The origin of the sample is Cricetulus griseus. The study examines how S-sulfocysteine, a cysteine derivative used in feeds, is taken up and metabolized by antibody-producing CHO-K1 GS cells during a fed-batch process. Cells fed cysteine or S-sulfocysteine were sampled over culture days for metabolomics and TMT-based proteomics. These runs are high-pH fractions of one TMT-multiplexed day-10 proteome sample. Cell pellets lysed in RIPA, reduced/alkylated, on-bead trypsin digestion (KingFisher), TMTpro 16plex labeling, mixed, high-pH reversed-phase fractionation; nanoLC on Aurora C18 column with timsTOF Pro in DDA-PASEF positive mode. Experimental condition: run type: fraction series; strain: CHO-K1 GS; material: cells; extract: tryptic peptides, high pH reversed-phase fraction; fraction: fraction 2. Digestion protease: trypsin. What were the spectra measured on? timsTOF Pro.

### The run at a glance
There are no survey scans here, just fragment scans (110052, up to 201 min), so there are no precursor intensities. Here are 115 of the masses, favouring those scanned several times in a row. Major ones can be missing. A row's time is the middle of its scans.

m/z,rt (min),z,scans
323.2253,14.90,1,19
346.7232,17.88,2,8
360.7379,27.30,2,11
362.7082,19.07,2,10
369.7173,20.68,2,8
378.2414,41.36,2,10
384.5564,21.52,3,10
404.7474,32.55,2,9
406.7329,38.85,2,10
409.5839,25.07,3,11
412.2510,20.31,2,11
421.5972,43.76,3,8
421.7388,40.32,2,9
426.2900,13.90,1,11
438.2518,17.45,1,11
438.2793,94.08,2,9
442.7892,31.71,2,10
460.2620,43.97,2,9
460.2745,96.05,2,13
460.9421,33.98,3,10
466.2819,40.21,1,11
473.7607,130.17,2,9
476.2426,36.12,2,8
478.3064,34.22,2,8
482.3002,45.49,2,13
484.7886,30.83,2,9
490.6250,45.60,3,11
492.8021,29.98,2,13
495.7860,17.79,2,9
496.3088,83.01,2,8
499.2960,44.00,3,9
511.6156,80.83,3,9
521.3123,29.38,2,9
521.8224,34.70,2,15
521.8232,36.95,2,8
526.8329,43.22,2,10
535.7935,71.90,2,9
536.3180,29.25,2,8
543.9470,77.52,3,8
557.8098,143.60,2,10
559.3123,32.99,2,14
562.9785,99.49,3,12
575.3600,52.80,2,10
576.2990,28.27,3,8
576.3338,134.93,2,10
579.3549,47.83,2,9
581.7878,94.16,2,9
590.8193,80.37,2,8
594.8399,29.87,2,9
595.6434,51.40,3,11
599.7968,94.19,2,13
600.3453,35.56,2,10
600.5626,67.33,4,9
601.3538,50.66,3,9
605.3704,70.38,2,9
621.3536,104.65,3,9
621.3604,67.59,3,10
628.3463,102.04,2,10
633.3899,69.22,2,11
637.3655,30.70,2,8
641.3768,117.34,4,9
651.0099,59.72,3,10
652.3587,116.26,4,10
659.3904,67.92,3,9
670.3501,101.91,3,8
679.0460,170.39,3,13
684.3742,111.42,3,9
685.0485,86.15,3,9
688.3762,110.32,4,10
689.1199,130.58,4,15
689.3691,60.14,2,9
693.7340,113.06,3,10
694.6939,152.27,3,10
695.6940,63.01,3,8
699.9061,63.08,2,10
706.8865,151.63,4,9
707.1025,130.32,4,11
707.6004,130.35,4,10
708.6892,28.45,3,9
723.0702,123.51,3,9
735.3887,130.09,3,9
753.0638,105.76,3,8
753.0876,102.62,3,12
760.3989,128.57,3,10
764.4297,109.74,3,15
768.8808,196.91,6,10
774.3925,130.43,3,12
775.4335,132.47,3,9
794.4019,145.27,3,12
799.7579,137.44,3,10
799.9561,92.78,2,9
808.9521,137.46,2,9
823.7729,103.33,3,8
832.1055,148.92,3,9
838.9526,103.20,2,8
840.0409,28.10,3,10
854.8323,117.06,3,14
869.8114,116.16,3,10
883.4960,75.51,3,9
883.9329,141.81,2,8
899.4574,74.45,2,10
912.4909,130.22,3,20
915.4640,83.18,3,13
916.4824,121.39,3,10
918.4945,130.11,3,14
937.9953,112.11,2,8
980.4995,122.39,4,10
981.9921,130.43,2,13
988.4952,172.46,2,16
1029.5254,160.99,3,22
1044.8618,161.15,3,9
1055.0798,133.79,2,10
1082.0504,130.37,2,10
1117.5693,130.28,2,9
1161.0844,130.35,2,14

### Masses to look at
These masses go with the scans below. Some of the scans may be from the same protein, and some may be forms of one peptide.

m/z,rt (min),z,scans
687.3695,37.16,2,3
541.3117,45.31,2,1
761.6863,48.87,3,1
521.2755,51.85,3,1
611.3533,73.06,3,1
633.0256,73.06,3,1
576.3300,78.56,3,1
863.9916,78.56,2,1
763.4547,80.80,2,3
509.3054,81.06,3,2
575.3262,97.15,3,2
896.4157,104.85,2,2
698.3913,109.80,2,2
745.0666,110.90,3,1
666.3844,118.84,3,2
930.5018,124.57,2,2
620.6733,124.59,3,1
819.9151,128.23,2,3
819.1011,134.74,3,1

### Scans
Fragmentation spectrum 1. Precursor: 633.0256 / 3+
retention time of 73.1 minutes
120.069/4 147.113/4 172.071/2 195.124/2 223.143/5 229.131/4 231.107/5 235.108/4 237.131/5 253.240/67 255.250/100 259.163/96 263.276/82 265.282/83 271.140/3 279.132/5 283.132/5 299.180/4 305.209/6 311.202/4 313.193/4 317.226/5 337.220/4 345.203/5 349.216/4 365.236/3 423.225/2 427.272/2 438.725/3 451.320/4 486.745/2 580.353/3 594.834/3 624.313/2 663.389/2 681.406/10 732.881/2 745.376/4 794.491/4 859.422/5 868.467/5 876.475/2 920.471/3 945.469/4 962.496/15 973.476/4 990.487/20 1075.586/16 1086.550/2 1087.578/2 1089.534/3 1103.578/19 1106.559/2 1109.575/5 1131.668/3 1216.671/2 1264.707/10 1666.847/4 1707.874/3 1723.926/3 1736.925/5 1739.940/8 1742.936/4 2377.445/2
First choice: (+304.21)-RDEGNNLLTEK(+304.21)
P(correct): 0.90
Next best: n/a
Source protein: SPARC (Sparc, A0A8C2MNY6)
Matched peaks:
b5++: 438.73
y1: 451.32
b6-H2O++: 486.75
y2: 580.35
y3-H2O: 663.39
y3: 681.41
b4-NH3: 745.38
y4: 794.49
b5-NH3: 859.42
a6: 962.50
b6-NH3: 973.48
b6: 990.49
b7-NH3: 1086.55
b7: 1103.58
b8: 1216.67

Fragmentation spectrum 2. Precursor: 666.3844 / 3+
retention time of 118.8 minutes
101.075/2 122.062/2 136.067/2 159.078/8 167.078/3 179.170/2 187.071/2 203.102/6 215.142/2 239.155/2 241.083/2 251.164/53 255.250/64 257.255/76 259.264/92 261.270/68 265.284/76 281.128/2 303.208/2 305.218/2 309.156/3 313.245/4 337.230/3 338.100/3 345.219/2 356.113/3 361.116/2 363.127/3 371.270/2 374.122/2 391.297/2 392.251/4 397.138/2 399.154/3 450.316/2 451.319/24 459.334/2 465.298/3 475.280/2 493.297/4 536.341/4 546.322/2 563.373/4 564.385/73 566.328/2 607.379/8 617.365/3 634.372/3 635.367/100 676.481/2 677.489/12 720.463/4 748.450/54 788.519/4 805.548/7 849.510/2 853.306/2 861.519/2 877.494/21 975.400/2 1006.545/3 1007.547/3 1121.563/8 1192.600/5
First choice: (+304.21)-STAALEEDAQILK(+304.21)
P(correct): 0.99
Next best: n/a
Source protein: Rho guanine nucleotide exchange factor 6-like protein (H671_xg19914, A0A061HYN6)
Matched peaks:
internal EED: 374.12
b1: 392.25
y1: 451.32
a2: 465.30
b2-H2O: 475.28
b2: 493.30
a3: 536.34
b3-H2O: 546.32
b4-H2O: 617.37
b4: 635.37
y3: 677.49
b5: 748.45
y4-NH3: 788.52
y4: 805.55
b6: 877.49
b7: 1006.55
b7 iso1: 1007.55
b8: 1121.56
b9: 1192.60

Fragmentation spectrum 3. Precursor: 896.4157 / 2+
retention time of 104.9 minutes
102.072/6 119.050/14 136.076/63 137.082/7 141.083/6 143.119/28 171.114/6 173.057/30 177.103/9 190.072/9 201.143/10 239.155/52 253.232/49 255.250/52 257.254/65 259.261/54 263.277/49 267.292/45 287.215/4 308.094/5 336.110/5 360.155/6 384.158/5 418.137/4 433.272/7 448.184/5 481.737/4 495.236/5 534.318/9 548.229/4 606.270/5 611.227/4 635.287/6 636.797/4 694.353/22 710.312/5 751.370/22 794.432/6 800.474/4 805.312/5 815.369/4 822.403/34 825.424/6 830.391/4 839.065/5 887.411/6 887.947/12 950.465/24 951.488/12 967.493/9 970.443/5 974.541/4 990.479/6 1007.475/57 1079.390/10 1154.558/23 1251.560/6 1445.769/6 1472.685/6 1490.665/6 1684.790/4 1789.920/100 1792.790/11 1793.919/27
First choice: (+304.21)-GATC(+57.02)GAQGFDYGLGN
P(correct): 0.99
Next best: n/a
Source protein: E3 ubiquitin-protein ligase MYCBP2 (Mycbp2, A0A8C2QK97)
Matched peaks:
immonium Y: 136.08
y2-NH3: 173.06
b2: 433.27
internal QGFD: 448.18
b3: 534.32
b4: 694.35
b5: 751.37
b6: 822.40
precursor-H2O++: 887.41
b7: 950.47
y9: 970.44
b8-NH3: 990.48
b8: 1007.48
b9: 1154.56
b10-H2O: 1251.56

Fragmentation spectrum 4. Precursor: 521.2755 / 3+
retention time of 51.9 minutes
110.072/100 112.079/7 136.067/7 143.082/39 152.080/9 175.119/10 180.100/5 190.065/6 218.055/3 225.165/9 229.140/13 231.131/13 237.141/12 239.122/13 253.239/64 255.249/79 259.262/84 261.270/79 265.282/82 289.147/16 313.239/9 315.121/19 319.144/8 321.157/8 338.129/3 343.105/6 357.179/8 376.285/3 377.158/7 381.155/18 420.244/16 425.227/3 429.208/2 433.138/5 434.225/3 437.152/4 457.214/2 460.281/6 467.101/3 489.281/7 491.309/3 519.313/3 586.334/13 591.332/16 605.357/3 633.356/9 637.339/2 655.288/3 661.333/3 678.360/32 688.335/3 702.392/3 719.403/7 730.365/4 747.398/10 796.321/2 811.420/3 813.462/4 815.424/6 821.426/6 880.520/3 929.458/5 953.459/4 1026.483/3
First choice: (+304.21)-DVNNHSMTAIR
P(correct): 0.99
Next best: n/a
Source protein: E3 ubiquitin-protein ligase MYCBP2 (Mycbp2, A0A8C2QK97)
Matched peaks:
immonium H: 110.07
y1: 175.12
b1: 420.24
b5-NH3++: 434.23
b2: 519.31
y5: 591.33
a3: 605.36
b3: 633.36
y6-NH3: 661.33
y6: 678.36
a4: 719.40
b4-NH3: 730.37
b4: 747.40
y7: 815.42
y8: 929.46
y9-NH3: 1026.48

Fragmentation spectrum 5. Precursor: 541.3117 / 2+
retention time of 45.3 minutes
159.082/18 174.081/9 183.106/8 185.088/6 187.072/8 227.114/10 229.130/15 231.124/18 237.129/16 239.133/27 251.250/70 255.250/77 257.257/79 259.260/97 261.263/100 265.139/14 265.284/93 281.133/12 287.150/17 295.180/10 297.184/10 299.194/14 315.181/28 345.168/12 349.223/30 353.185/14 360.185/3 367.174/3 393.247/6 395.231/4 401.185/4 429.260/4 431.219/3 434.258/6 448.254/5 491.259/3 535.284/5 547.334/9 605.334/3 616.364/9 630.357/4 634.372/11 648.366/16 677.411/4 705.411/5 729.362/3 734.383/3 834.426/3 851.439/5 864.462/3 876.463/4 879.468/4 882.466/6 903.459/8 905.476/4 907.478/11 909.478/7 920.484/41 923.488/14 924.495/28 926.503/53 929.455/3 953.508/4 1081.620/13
First choice: (+304.21)-ELSATTR
P(correct): 0.90
Next best: n/a
Source protein: Solute carrier family 35 member F6 (Slc35f6, G3GXR3)
Matched peaks:
y3-NH3: 360.19
y4-NH3: 431.22
b1: 434.26
y4: 448.25
y5: 535.28
b2: 547.33
b3-H2O: 616.36
y6-H2O: 630.36
b3: 634.37
y6: 648.37
a4: 677.41
b4: 705.41
precursor: 1081.62

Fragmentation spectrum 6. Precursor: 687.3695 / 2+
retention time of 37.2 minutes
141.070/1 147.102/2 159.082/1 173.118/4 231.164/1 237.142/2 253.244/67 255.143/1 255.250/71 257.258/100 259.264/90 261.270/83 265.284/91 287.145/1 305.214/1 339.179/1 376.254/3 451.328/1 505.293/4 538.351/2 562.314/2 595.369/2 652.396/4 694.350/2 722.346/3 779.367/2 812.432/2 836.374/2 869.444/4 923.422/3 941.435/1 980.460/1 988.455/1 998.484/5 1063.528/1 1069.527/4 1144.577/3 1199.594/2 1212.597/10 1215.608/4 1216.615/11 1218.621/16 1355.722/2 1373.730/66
First choice: (+304.21)-AEGC(+57.02)GGSK(+304.21)
P(correct): 0.90
Next best: n/a
Source protein: Solute carrier family 35 member F6 (Slc35f6, G3GXR3)
Matched peaks:
cleaved tag: 305.21
b1: 376.25
b2: 505.29
y2: 538.35
b3: 562.31
y3: 595.37
y4: 652.40
a4: 694.35
b4: 722.35
b5: 779.37
y5: 812.43
b6: 836.37
y6: 869.44
b7: 923.42
y7: 998.48
precursor: 1373.73

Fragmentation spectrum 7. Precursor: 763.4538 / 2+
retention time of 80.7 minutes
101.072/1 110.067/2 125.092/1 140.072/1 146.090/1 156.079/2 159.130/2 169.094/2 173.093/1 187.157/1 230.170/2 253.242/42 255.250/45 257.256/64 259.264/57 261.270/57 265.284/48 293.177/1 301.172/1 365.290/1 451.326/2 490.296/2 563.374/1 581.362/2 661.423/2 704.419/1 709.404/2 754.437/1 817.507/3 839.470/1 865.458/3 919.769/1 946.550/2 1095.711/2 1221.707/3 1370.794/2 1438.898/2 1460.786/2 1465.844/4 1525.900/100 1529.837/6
First choice: (+304.21)-ERRAEEK(+304.21)
P(correct): 0.45
Next best: n/a
Matched peaks:
y1: 451.33
y3: 709.40
precursor-H2O++: 754.44
b4: 817.51
b5: 946.55
precursor: 1525.90

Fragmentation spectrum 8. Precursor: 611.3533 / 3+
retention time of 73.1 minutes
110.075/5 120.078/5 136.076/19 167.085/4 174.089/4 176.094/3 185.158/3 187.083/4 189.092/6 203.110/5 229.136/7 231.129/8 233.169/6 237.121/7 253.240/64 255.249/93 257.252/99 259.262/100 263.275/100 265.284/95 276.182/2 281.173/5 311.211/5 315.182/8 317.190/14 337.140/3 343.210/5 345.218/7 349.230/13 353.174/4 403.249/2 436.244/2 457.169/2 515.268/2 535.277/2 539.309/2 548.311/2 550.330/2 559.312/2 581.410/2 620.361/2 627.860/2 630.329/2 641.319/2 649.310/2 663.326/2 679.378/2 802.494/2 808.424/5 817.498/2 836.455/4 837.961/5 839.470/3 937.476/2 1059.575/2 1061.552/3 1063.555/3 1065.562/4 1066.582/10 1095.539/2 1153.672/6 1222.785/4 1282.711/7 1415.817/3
First choice: (+304.21)-K(+304.21)ASEEEYVIR
P(correct): 0.90
Next best: n/a
Source protein: Rho guanine nucleotide exchange factor 6-like protein (H671_xg19914, A0A061HYN6)
Matched peaks:
immonium Y: 136.08
y4: 550.33
y5: 679.38
y6: 808.42
y7: 937.48
y9: 1095.54
b5: 1153.67
b6: 1282.71

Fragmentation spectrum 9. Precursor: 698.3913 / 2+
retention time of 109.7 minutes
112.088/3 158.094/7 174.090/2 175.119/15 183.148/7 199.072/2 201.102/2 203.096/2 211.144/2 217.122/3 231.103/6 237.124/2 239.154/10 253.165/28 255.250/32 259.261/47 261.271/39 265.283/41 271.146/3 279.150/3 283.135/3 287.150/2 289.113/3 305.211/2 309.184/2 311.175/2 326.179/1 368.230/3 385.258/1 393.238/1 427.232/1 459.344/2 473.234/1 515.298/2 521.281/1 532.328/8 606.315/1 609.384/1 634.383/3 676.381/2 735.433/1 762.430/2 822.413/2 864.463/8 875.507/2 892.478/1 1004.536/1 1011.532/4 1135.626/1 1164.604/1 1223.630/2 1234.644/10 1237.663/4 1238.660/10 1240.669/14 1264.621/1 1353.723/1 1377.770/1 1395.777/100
First choice: (+304.21)-SELTEFPLR
P(correct): 0.90
Next best: n/a
Source protein: SPARC (Sparc, A0A8C2MNY6)
Matched peaks:
immonium R-NH3: 112.09
y1-NH3: 158.09
y1: 175.12
y3-NH3: 368.23
y3: 385.26
y4-NH3: 515.30
b2: 521.28
y4: 532.33
b3: 634.38
b4: 735.43
b5: 864.46
y7: 875.51
y8: 1004.54
b6: 1011.53
precursor: 1395.78

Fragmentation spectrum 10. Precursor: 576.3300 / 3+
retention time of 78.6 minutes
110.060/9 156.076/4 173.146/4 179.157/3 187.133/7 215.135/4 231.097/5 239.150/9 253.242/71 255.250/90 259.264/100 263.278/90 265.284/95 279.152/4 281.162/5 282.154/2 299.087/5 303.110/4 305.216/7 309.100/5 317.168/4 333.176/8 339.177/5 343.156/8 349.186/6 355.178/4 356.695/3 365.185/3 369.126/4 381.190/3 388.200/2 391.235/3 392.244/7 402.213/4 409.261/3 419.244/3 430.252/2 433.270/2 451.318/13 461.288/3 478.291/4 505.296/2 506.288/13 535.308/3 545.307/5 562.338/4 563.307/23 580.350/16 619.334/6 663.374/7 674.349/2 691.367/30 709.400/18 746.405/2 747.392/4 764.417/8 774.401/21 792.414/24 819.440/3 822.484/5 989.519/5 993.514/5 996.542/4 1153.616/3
First choice: (+304.21)-SNGQTIIEEK(+304.21)
P(correct): 0.99
Next best: n/a
Source protein: Rho guanine nucleotide exchange factor 6-like protein (H671_xg19914, A0A061HYN6)
Matched peaks:
b1: 392.24
y1: 451.32
a2: 478.29
b2: 506.29
a3: 535.31
b3: 563.31
a4: 663.37
b4: 691.37
y3: 709.40
a5: 764.42
b5-H2O: 774.40
b5: 792.41
y4: 822.48

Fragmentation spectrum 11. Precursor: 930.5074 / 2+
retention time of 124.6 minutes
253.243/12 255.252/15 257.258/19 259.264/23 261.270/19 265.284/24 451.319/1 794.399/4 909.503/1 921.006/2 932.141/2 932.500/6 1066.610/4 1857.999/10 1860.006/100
First choice: (+304.21)-TIC(+57.02)DPEEFLK(+304.21)
P(correct): 0.60
Next best: n/a
Source protein: Rho guanine nucleotide exchange factor 6-like protein (H671_xg19914, A0A061HYN6), if the peptide is right
Matched peaks:
y1: 451.32
b4: 794.40
y6: 1066.61
precursor: 1860.01

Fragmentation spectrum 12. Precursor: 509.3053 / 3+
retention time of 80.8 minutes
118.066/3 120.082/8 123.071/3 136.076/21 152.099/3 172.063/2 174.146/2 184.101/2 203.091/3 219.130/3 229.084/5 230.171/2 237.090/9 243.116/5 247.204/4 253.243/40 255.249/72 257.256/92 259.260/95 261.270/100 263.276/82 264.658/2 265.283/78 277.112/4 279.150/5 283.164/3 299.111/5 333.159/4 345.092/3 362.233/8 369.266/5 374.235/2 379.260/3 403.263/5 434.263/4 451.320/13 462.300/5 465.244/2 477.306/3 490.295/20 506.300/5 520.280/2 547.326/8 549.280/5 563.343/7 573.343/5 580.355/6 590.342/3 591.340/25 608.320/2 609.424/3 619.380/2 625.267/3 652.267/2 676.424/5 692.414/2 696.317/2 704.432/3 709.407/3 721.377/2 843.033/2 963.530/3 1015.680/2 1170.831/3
First choice: (+304.21)-ERRAEEK(+304.21)
P(correct): 0.50
Next best: (+304.21)-GQTIIEEK(+304.21) (prob. 0.10)
More than one peptide fits the precursor and some of the fragments.
Matched peaks, taking the likeliest candidate:
b1: 434.26
y1: 451.32
y2-NH3: 563.34
b2-NH3: 573.34
y2: 580.36
y3: 709.41

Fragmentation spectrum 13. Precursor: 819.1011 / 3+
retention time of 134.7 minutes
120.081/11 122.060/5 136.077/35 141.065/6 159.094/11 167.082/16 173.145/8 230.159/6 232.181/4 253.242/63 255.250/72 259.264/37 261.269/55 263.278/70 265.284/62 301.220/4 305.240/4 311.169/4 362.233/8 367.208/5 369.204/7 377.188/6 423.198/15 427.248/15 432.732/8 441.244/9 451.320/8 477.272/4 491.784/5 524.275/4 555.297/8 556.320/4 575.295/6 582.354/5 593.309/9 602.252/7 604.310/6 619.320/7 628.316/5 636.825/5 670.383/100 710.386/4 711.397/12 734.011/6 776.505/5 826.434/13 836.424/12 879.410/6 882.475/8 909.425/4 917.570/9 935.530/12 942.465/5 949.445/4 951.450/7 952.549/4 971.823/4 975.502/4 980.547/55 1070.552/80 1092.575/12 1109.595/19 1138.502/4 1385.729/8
First choice: (+304.21)-GPPNPNVEYIPFDEMK(+304.21)
P(correct): 0.99
Next best: n/a
Source protein: Serine/threonine-protein phosphatase 4 regulatory subunit 2 isoform X2 (Ppp4r2, A0A9J7GKL7)
Matched peaks:
immonium F: 120.08
immonium Y: 136.08
internal PNV: 311.17
b1: 362.23
internal PNPN: 423.20
y1: 451.32
y2: 582.35
internal PPNPNV: 619.32
b4: 670.38
y3: 711.40
y4: 826.43
y11-NH3++: 836.42
a7: 952.55
b7: 980.55
y6: 1070.55
b8-NH3: 1092.58
b8: 1109.60
b10: 1385.73

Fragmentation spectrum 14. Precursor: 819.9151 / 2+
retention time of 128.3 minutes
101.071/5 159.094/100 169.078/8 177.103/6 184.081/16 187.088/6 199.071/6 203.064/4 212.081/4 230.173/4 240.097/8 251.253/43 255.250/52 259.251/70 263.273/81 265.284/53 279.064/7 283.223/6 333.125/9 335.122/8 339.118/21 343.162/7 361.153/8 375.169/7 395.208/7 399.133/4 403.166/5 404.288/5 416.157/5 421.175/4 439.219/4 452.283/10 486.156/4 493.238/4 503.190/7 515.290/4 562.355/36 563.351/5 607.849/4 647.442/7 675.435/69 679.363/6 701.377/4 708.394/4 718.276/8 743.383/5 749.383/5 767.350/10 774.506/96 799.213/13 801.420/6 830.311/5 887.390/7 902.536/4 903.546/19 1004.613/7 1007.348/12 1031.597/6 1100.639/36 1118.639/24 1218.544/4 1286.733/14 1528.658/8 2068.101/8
First choice: (+304.21)-VSAIVEQSWNDS
P(correct): 0.99
Next best: n/a
Source protein: E2 ubiquitin-conjugating enzyme (A0A8C2QMZ4)
Matched peaks:
immonium Q: 101.07
immonium W: 159.09
y2-H2O: 203.06
y3: 335.12
b1: 404.29
internal WND: 416.16
y4-H2O: 503.19
b3: 562.36
a4: 647.44
b4: 675.44
y6-H2O: 718.28
b5: 774.51
b6: 903.55
b7: 1031.60
b8-H2O: 1100.64
b8: 1118.64
y11-NH3: 1218.54

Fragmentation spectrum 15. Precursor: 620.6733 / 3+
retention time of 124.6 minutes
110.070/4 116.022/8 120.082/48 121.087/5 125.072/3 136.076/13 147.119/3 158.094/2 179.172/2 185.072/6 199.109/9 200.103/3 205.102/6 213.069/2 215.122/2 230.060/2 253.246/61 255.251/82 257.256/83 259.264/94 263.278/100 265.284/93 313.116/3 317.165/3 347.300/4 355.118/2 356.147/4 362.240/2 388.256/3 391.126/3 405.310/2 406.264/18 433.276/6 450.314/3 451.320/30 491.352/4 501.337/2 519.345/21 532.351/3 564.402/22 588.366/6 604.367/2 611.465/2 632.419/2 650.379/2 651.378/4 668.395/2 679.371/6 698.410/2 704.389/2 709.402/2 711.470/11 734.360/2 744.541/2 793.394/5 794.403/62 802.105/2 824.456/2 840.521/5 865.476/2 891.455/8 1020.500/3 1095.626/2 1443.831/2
First choice: (+304.21)-TIC(+57.02)DPEEFLK(+304.21)
P(correct): 0.99
Next best: n/a
Source protein: Rho guanine nucleotide exchange factor 6-like protein (H671_xg19914, A0A061HYN6)
Matched peaks:
immonium F: 120.08
immonium F iso1: 121.09
internal PEE: 356.15
b1: 406.26
y1: 451.32
a2: 491.35
b2-H2O: 501.34
b2: 519.35
y2: 564.40
a3: 651.38
b3: 679.37
y3: 711.47
b4: 794.40
y4: 840.52
b5: 891.46
b6: 1020.50

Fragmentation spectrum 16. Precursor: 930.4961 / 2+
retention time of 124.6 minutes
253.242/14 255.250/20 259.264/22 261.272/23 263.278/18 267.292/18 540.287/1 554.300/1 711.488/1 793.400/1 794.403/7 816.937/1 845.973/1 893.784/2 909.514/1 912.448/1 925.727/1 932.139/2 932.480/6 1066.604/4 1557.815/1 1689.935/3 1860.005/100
First choice: (+304.21)-TIC(+57.02)DPEEFLK(+304.21)
P(correct): 0.60
Next best: n/a
Source protein: Rho guanine nucleotide exchange factor 6-like protein (H671_xg19914, A0A061HYN6), if the peptide is right
Matched peaks:
b4: 794.40
y6: 1066.60
precursor: 1860.01

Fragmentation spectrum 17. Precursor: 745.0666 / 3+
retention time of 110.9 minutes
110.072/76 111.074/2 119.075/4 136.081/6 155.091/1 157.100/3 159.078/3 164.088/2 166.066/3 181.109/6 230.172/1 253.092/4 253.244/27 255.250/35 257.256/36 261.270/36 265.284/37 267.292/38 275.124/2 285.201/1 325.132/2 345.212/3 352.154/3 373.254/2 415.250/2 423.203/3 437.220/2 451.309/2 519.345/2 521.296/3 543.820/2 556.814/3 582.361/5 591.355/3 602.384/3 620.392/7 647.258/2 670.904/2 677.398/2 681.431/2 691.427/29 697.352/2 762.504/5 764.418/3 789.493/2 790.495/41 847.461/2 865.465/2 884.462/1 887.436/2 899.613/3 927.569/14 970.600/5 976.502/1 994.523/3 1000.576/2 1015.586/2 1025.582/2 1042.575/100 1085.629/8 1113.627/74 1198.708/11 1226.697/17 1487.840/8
First choice: (+304.21)-MGIASTEEETQAVMK(+304.21)
P(correct): 0.90
Next best: n/a
Source protein: E3 ubiquitin-protein ligase MYCBP2 (Mycbp2, A0A8C2QK97)
Matched peaks:
y2: 582.36
b4: 677.40
y3: 681.43
b5: 764.42
b6-H2O: 847.46
b6: 865.47
b7-H2O: 976.50
b7: 994.52

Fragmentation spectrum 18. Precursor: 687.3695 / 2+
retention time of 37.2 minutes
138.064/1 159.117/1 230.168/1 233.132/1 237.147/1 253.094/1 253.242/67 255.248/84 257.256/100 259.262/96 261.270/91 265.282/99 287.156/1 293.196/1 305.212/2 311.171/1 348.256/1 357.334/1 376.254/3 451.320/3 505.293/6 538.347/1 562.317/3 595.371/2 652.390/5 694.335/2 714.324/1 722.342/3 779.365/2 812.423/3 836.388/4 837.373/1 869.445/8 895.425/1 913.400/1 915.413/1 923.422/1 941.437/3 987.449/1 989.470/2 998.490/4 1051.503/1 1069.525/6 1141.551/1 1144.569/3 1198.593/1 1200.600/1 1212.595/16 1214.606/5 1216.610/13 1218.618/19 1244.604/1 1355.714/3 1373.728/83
The same precursor as scan 6 and at about the same time. Recurring here: that scan's b6, b7, y2, y3, y4, y5, y6 and y7.
First choice: (+304.21)-AEGC(+57.02)GGSK(+304.21)
P(correct): 0.90
Next best: n/a
Source protein: Solute carrier family 35 member F6 (Slc35f6, G3GXR3)
Matched peaks:
cleaved tag: 305.21
a1: 348.26
b1: 376.25
y1: 451.32
b2: 505.29
y2: 538.35
b3: 562.32
y3: 595.37
y4: 652.39
b4: 722.34
b5: 779.37
y5: 812.42
b6: 836.39
y6: 869.45
a7: 895.43
b7: 923.42
y7: 998.49
precursor: 1373.73

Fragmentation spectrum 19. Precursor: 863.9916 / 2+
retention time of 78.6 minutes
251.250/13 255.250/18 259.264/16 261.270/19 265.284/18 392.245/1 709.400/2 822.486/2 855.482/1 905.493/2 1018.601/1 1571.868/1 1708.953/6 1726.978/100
The same neutral mass as scan 10, at another charge and at about the same time. Shared peaks include scan 10's b1, y3 and y4.
First choice: (+304.21)-SNGQTIIEEK(+304.21)
P(correct): 0.90
Next best: n/a
Source protein: Rho guanine nucleotide exchange factor 6-like protein (H671_xg19914, A0A061HYN6)
Matched peaks:
b1: 392.25
y3: 709.40
y4: 822.49
precursor-NH3++: 855.48
b6: 905.49
b7: 1018.60
precursor: 1726.98

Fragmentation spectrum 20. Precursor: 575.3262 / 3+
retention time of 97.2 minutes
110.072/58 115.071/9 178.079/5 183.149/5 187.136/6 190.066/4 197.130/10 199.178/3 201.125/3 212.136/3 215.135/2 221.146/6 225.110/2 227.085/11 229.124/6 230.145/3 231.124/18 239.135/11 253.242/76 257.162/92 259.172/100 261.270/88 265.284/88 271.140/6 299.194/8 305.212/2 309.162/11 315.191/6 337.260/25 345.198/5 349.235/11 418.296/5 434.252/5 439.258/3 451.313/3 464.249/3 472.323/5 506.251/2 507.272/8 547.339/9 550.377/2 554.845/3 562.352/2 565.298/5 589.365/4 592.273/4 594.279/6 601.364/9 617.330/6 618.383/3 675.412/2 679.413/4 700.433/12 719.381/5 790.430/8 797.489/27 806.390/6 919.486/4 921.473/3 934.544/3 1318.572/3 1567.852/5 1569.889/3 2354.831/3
First choice: (+304.21)-LEAGDHPVELLAR
P(correct): 0.99
Next best: n/a
Source protein: SPARC (Sparc, A0A8C2MNY6)
Matched peaks:
immonium H: 110.07
cleaved tag: 305.21
b1: 418.30
b6++: 464.25
y4: 472.32
b2: 547.34
y5: 601.36
b3: 618.38
b4: 675.41
y6: 700.43
b5: 790.43
y7: 797.49
y8: 934.54

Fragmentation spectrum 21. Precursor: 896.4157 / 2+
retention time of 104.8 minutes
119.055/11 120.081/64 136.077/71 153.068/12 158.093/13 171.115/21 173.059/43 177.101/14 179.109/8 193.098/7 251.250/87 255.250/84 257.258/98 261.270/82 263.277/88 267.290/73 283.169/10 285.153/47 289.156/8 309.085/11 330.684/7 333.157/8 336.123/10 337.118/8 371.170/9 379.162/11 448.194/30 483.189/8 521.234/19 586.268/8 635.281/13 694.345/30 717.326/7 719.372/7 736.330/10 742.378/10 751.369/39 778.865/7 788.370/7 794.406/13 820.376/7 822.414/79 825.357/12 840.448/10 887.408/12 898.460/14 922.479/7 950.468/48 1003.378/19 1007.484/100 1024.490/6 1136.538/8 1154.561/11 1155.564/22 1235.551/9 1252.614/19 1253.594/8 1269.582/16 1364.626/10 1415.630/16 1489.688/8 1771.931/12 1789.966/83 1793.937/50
The same precursor as scan 3 and at about the same time. Shared peaks include that scan's b4, b5, b6, b7, b8 and b9.
First choice: (+304.21)-GATC(+57.02)GAQGFDYGLGN
P(correct): 0.99
Next best: n/a
Source protein: E3 ubiquitin-protein ligase MYCBP2 (Mycbp2, A0A8C2QK97)
Matched peaks:
immonium F: 120.08
immonium Y: 136.08
y2-NH3: 173.06
y3-H2O: 285.15
internal QGF: 333.16
internal GFDY: 483.19
b4: 694.35
b5: 751.37
b6: 822.41
y8-NH3: 825.36
precursor-H2O++: 887.41
b7: 950.47
b8: 1007.48
b9-H2O: 1136.54
b9: 1154.56
b10: 1269.58
b11-NH3: 1415.63
b12: 1489.69

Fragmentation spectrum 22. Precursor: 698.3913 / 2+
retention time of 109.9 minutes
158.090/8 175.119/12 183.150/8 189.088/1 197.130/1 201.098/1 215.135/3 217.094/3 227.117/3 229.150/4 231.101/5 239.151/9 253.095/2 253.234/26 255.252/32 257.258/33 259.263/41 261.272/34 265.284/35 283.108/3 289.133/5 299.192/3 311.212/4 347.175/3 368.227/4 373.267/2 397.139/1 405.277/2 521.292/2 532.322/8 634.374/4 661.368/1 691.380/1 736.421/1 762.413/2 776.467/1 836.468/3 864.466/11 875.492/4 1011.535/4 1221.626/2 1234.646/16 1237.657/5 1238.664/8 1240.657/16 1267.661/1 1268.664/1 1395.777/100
Same precursor as scan 9 and at about the same time. Shared peaks include that scan's b2, b3, b5, b6, y1, y4 and y7.
First choice: (+304.21)-SELTEFPLR
P(correct): 0.90
Next best: n/a
Source protein: SPARC (Sparc, A0A8C2MNY6)
Matched peaks:
y1-NH3: 158.09
y1: 175.12
y3-NH3: 368.23
b2: 521.29
y4: 532.32
b3: 634.37
y5: 661.37
y6: 762.41
a5: 836.47
b5: 864.47
y7: 875.49
b6: 1011.54
precursor: 1395.78

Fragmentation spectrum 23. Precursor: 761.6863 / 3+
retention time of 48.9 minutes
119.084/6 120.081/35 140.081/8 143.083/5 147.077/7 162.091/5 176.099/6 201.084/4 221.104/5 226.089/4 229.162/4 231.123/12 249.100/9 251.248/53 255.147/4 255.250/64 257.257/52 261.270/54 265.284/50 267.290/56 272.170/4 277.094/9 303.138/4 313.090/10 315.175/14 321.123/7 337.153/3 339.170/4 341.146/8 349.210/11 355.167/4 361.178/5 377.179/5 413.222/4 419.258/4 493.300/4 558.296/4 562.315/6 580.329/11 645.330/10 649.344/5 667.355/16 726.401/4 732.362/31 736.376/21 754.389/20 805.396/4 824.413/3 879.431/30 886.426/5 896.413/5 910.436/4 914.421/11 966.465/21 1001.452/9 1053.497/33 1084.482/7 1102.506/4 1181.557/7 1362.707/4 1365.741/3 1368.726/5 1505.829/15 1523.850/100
First choice: (+304.21)-TSSSSC(+57.02)STQSSFSSTGQPR
P(correct): 0.99
Next best: n/a
Source protein: Rho guanine nucleotide exchange factor 6-like protein (H671_xg19914, A0A061HYN6)
Matched peaks:
immonium F: 120.08
y2-NH3: 255.15
y2: 272.17
b2: 493.30
y5: 558.30
b3-H2O: 562.32
b3: 580.33
y6: 645.33
b4-H2O: 649.34
b4: 667.36
y7: 732.36
b5-H2O: 736.38
b5: 754.39
y8: 879.43
a6: 886.43
b6-H2O: 896.41
b6: 914.42
y9: 966.47
b7: 1001.45
y10: 1053.50
b8-H2O: 1084.48
b8: 1102.51
y11: 1181.56

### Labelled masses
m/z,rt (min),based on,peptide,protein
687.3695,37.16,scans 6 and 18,(+304.21)-AEGC(+57.02)GGSK(+304.21),Slc35f6
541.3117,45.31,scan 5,(+304.21)-ELSATTR,Slc35f6
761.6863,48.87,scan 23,(+304.21)-TSSSSC(+57.02)STQSSFSSTGQPR,Rho guanine nucleotide exchange factor 6-like protein (A0A061HYN6)
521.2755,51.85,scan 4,(+304.21)-DVNNHSMTAIR,Mycbp2
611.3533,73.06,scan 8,(+304.21)-K(+304.21)ASEEEYVIR,Rho guanine nucleotide exchange factor 6-like protein (A0A061HYN6)
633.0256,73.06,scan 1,(+304.21)-RDEGNNLLTEK(+304.21),Sparc
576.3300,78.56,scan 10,(+304.21)-SNGQTIIEEK(+304.21),Rho guanine nucleotide exchange factor 6-like protein (A0A061HYN6)
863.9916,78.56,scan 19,(+304.21)-SNGQTIIEEK(+304.21),Rho guanine nucleotide exchange factor 6-like protein (A0A061HYN6)
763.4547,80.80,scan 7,(+304.21)-ERRAEEK(+304.21) (only a guess),-
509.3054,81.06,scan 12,(+304.21)-ERRAEEK(+304.21) (uncertain),-
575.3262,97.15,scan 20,(+304.21)-LEAGDHPVELLAR,Sparc
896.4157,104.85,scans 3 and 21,(+304.21)-GATC(+57.02)GAQGFDYGLGN,Mycbp2
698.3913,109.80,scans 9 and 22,(+304.21)-SELTEFPLR,Sparc
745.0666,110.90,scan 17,(+304.21)-MGIASTEEETQAVMK(+304.21),Mycbp2
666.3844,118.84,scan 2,(+304.21)-STAALEEDAQILK(+304.21),Rho guanine nucleotide exchange factor 6-like protein (A0A061HYN6)
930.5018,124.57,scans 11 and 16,(+304.21)-TIC(+57.02)DPEEFLK(+304.21) (uncertain),"Rho guanine nucleotide exchange factor 6-like protein (A0A061HYN6), if the peptide is right"
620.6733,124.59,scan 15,(+304.21)-TIC(+57.02)DPEEFLK(+304.21),Rho guanine nucleotide exchange factor 6-like protein (A0A061HYN6)
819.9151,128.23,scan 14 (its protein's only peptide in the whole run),(+304.21)-VSAIVEQSWNDS,E2 ubiquitin-conjugating enzyme (A0A8C2QMZ4) (rests on one peptide)
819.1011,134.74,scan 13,(+304.21)-GPPNPNVEYIPFDEMK(+304.21),Ppp4r2

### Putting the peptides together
- Scans 1, 9, 20 and 22: 3 peptides of SPARC (Sparc, A0A8C2MNY6). These scans cover residues 162-170, 185-195 and 210-222 of its 307 residues.
- Scans 2, 8, 10, 15, 19 and 23: 5 peptides of Rho guanine nucleotide exchange factor 6-like protein (H671_xg19914, A0A061HYN6). These scans cover residues 46-55, 582-600, 661-670, 672-684 and 722-731 of its 795 residues. Scans 11 and 16 may belong here too.
- Scans 3, 4, 17 and 21: 3 peptides of E3 ubiquitin-protein ligase MYCBP2 (Mycbp2, A0A8C2QK97). These scans cover residues 439-449, 1222-1236 and 2734-2748 of its 4763 residues.
- Scans 5, 6 and 18: 2 peptides of Solute carrier family 35 member F6 (Slc35f6, G3GXR3). These scans cover residues 33-40 and 286-292 of its 372 residues.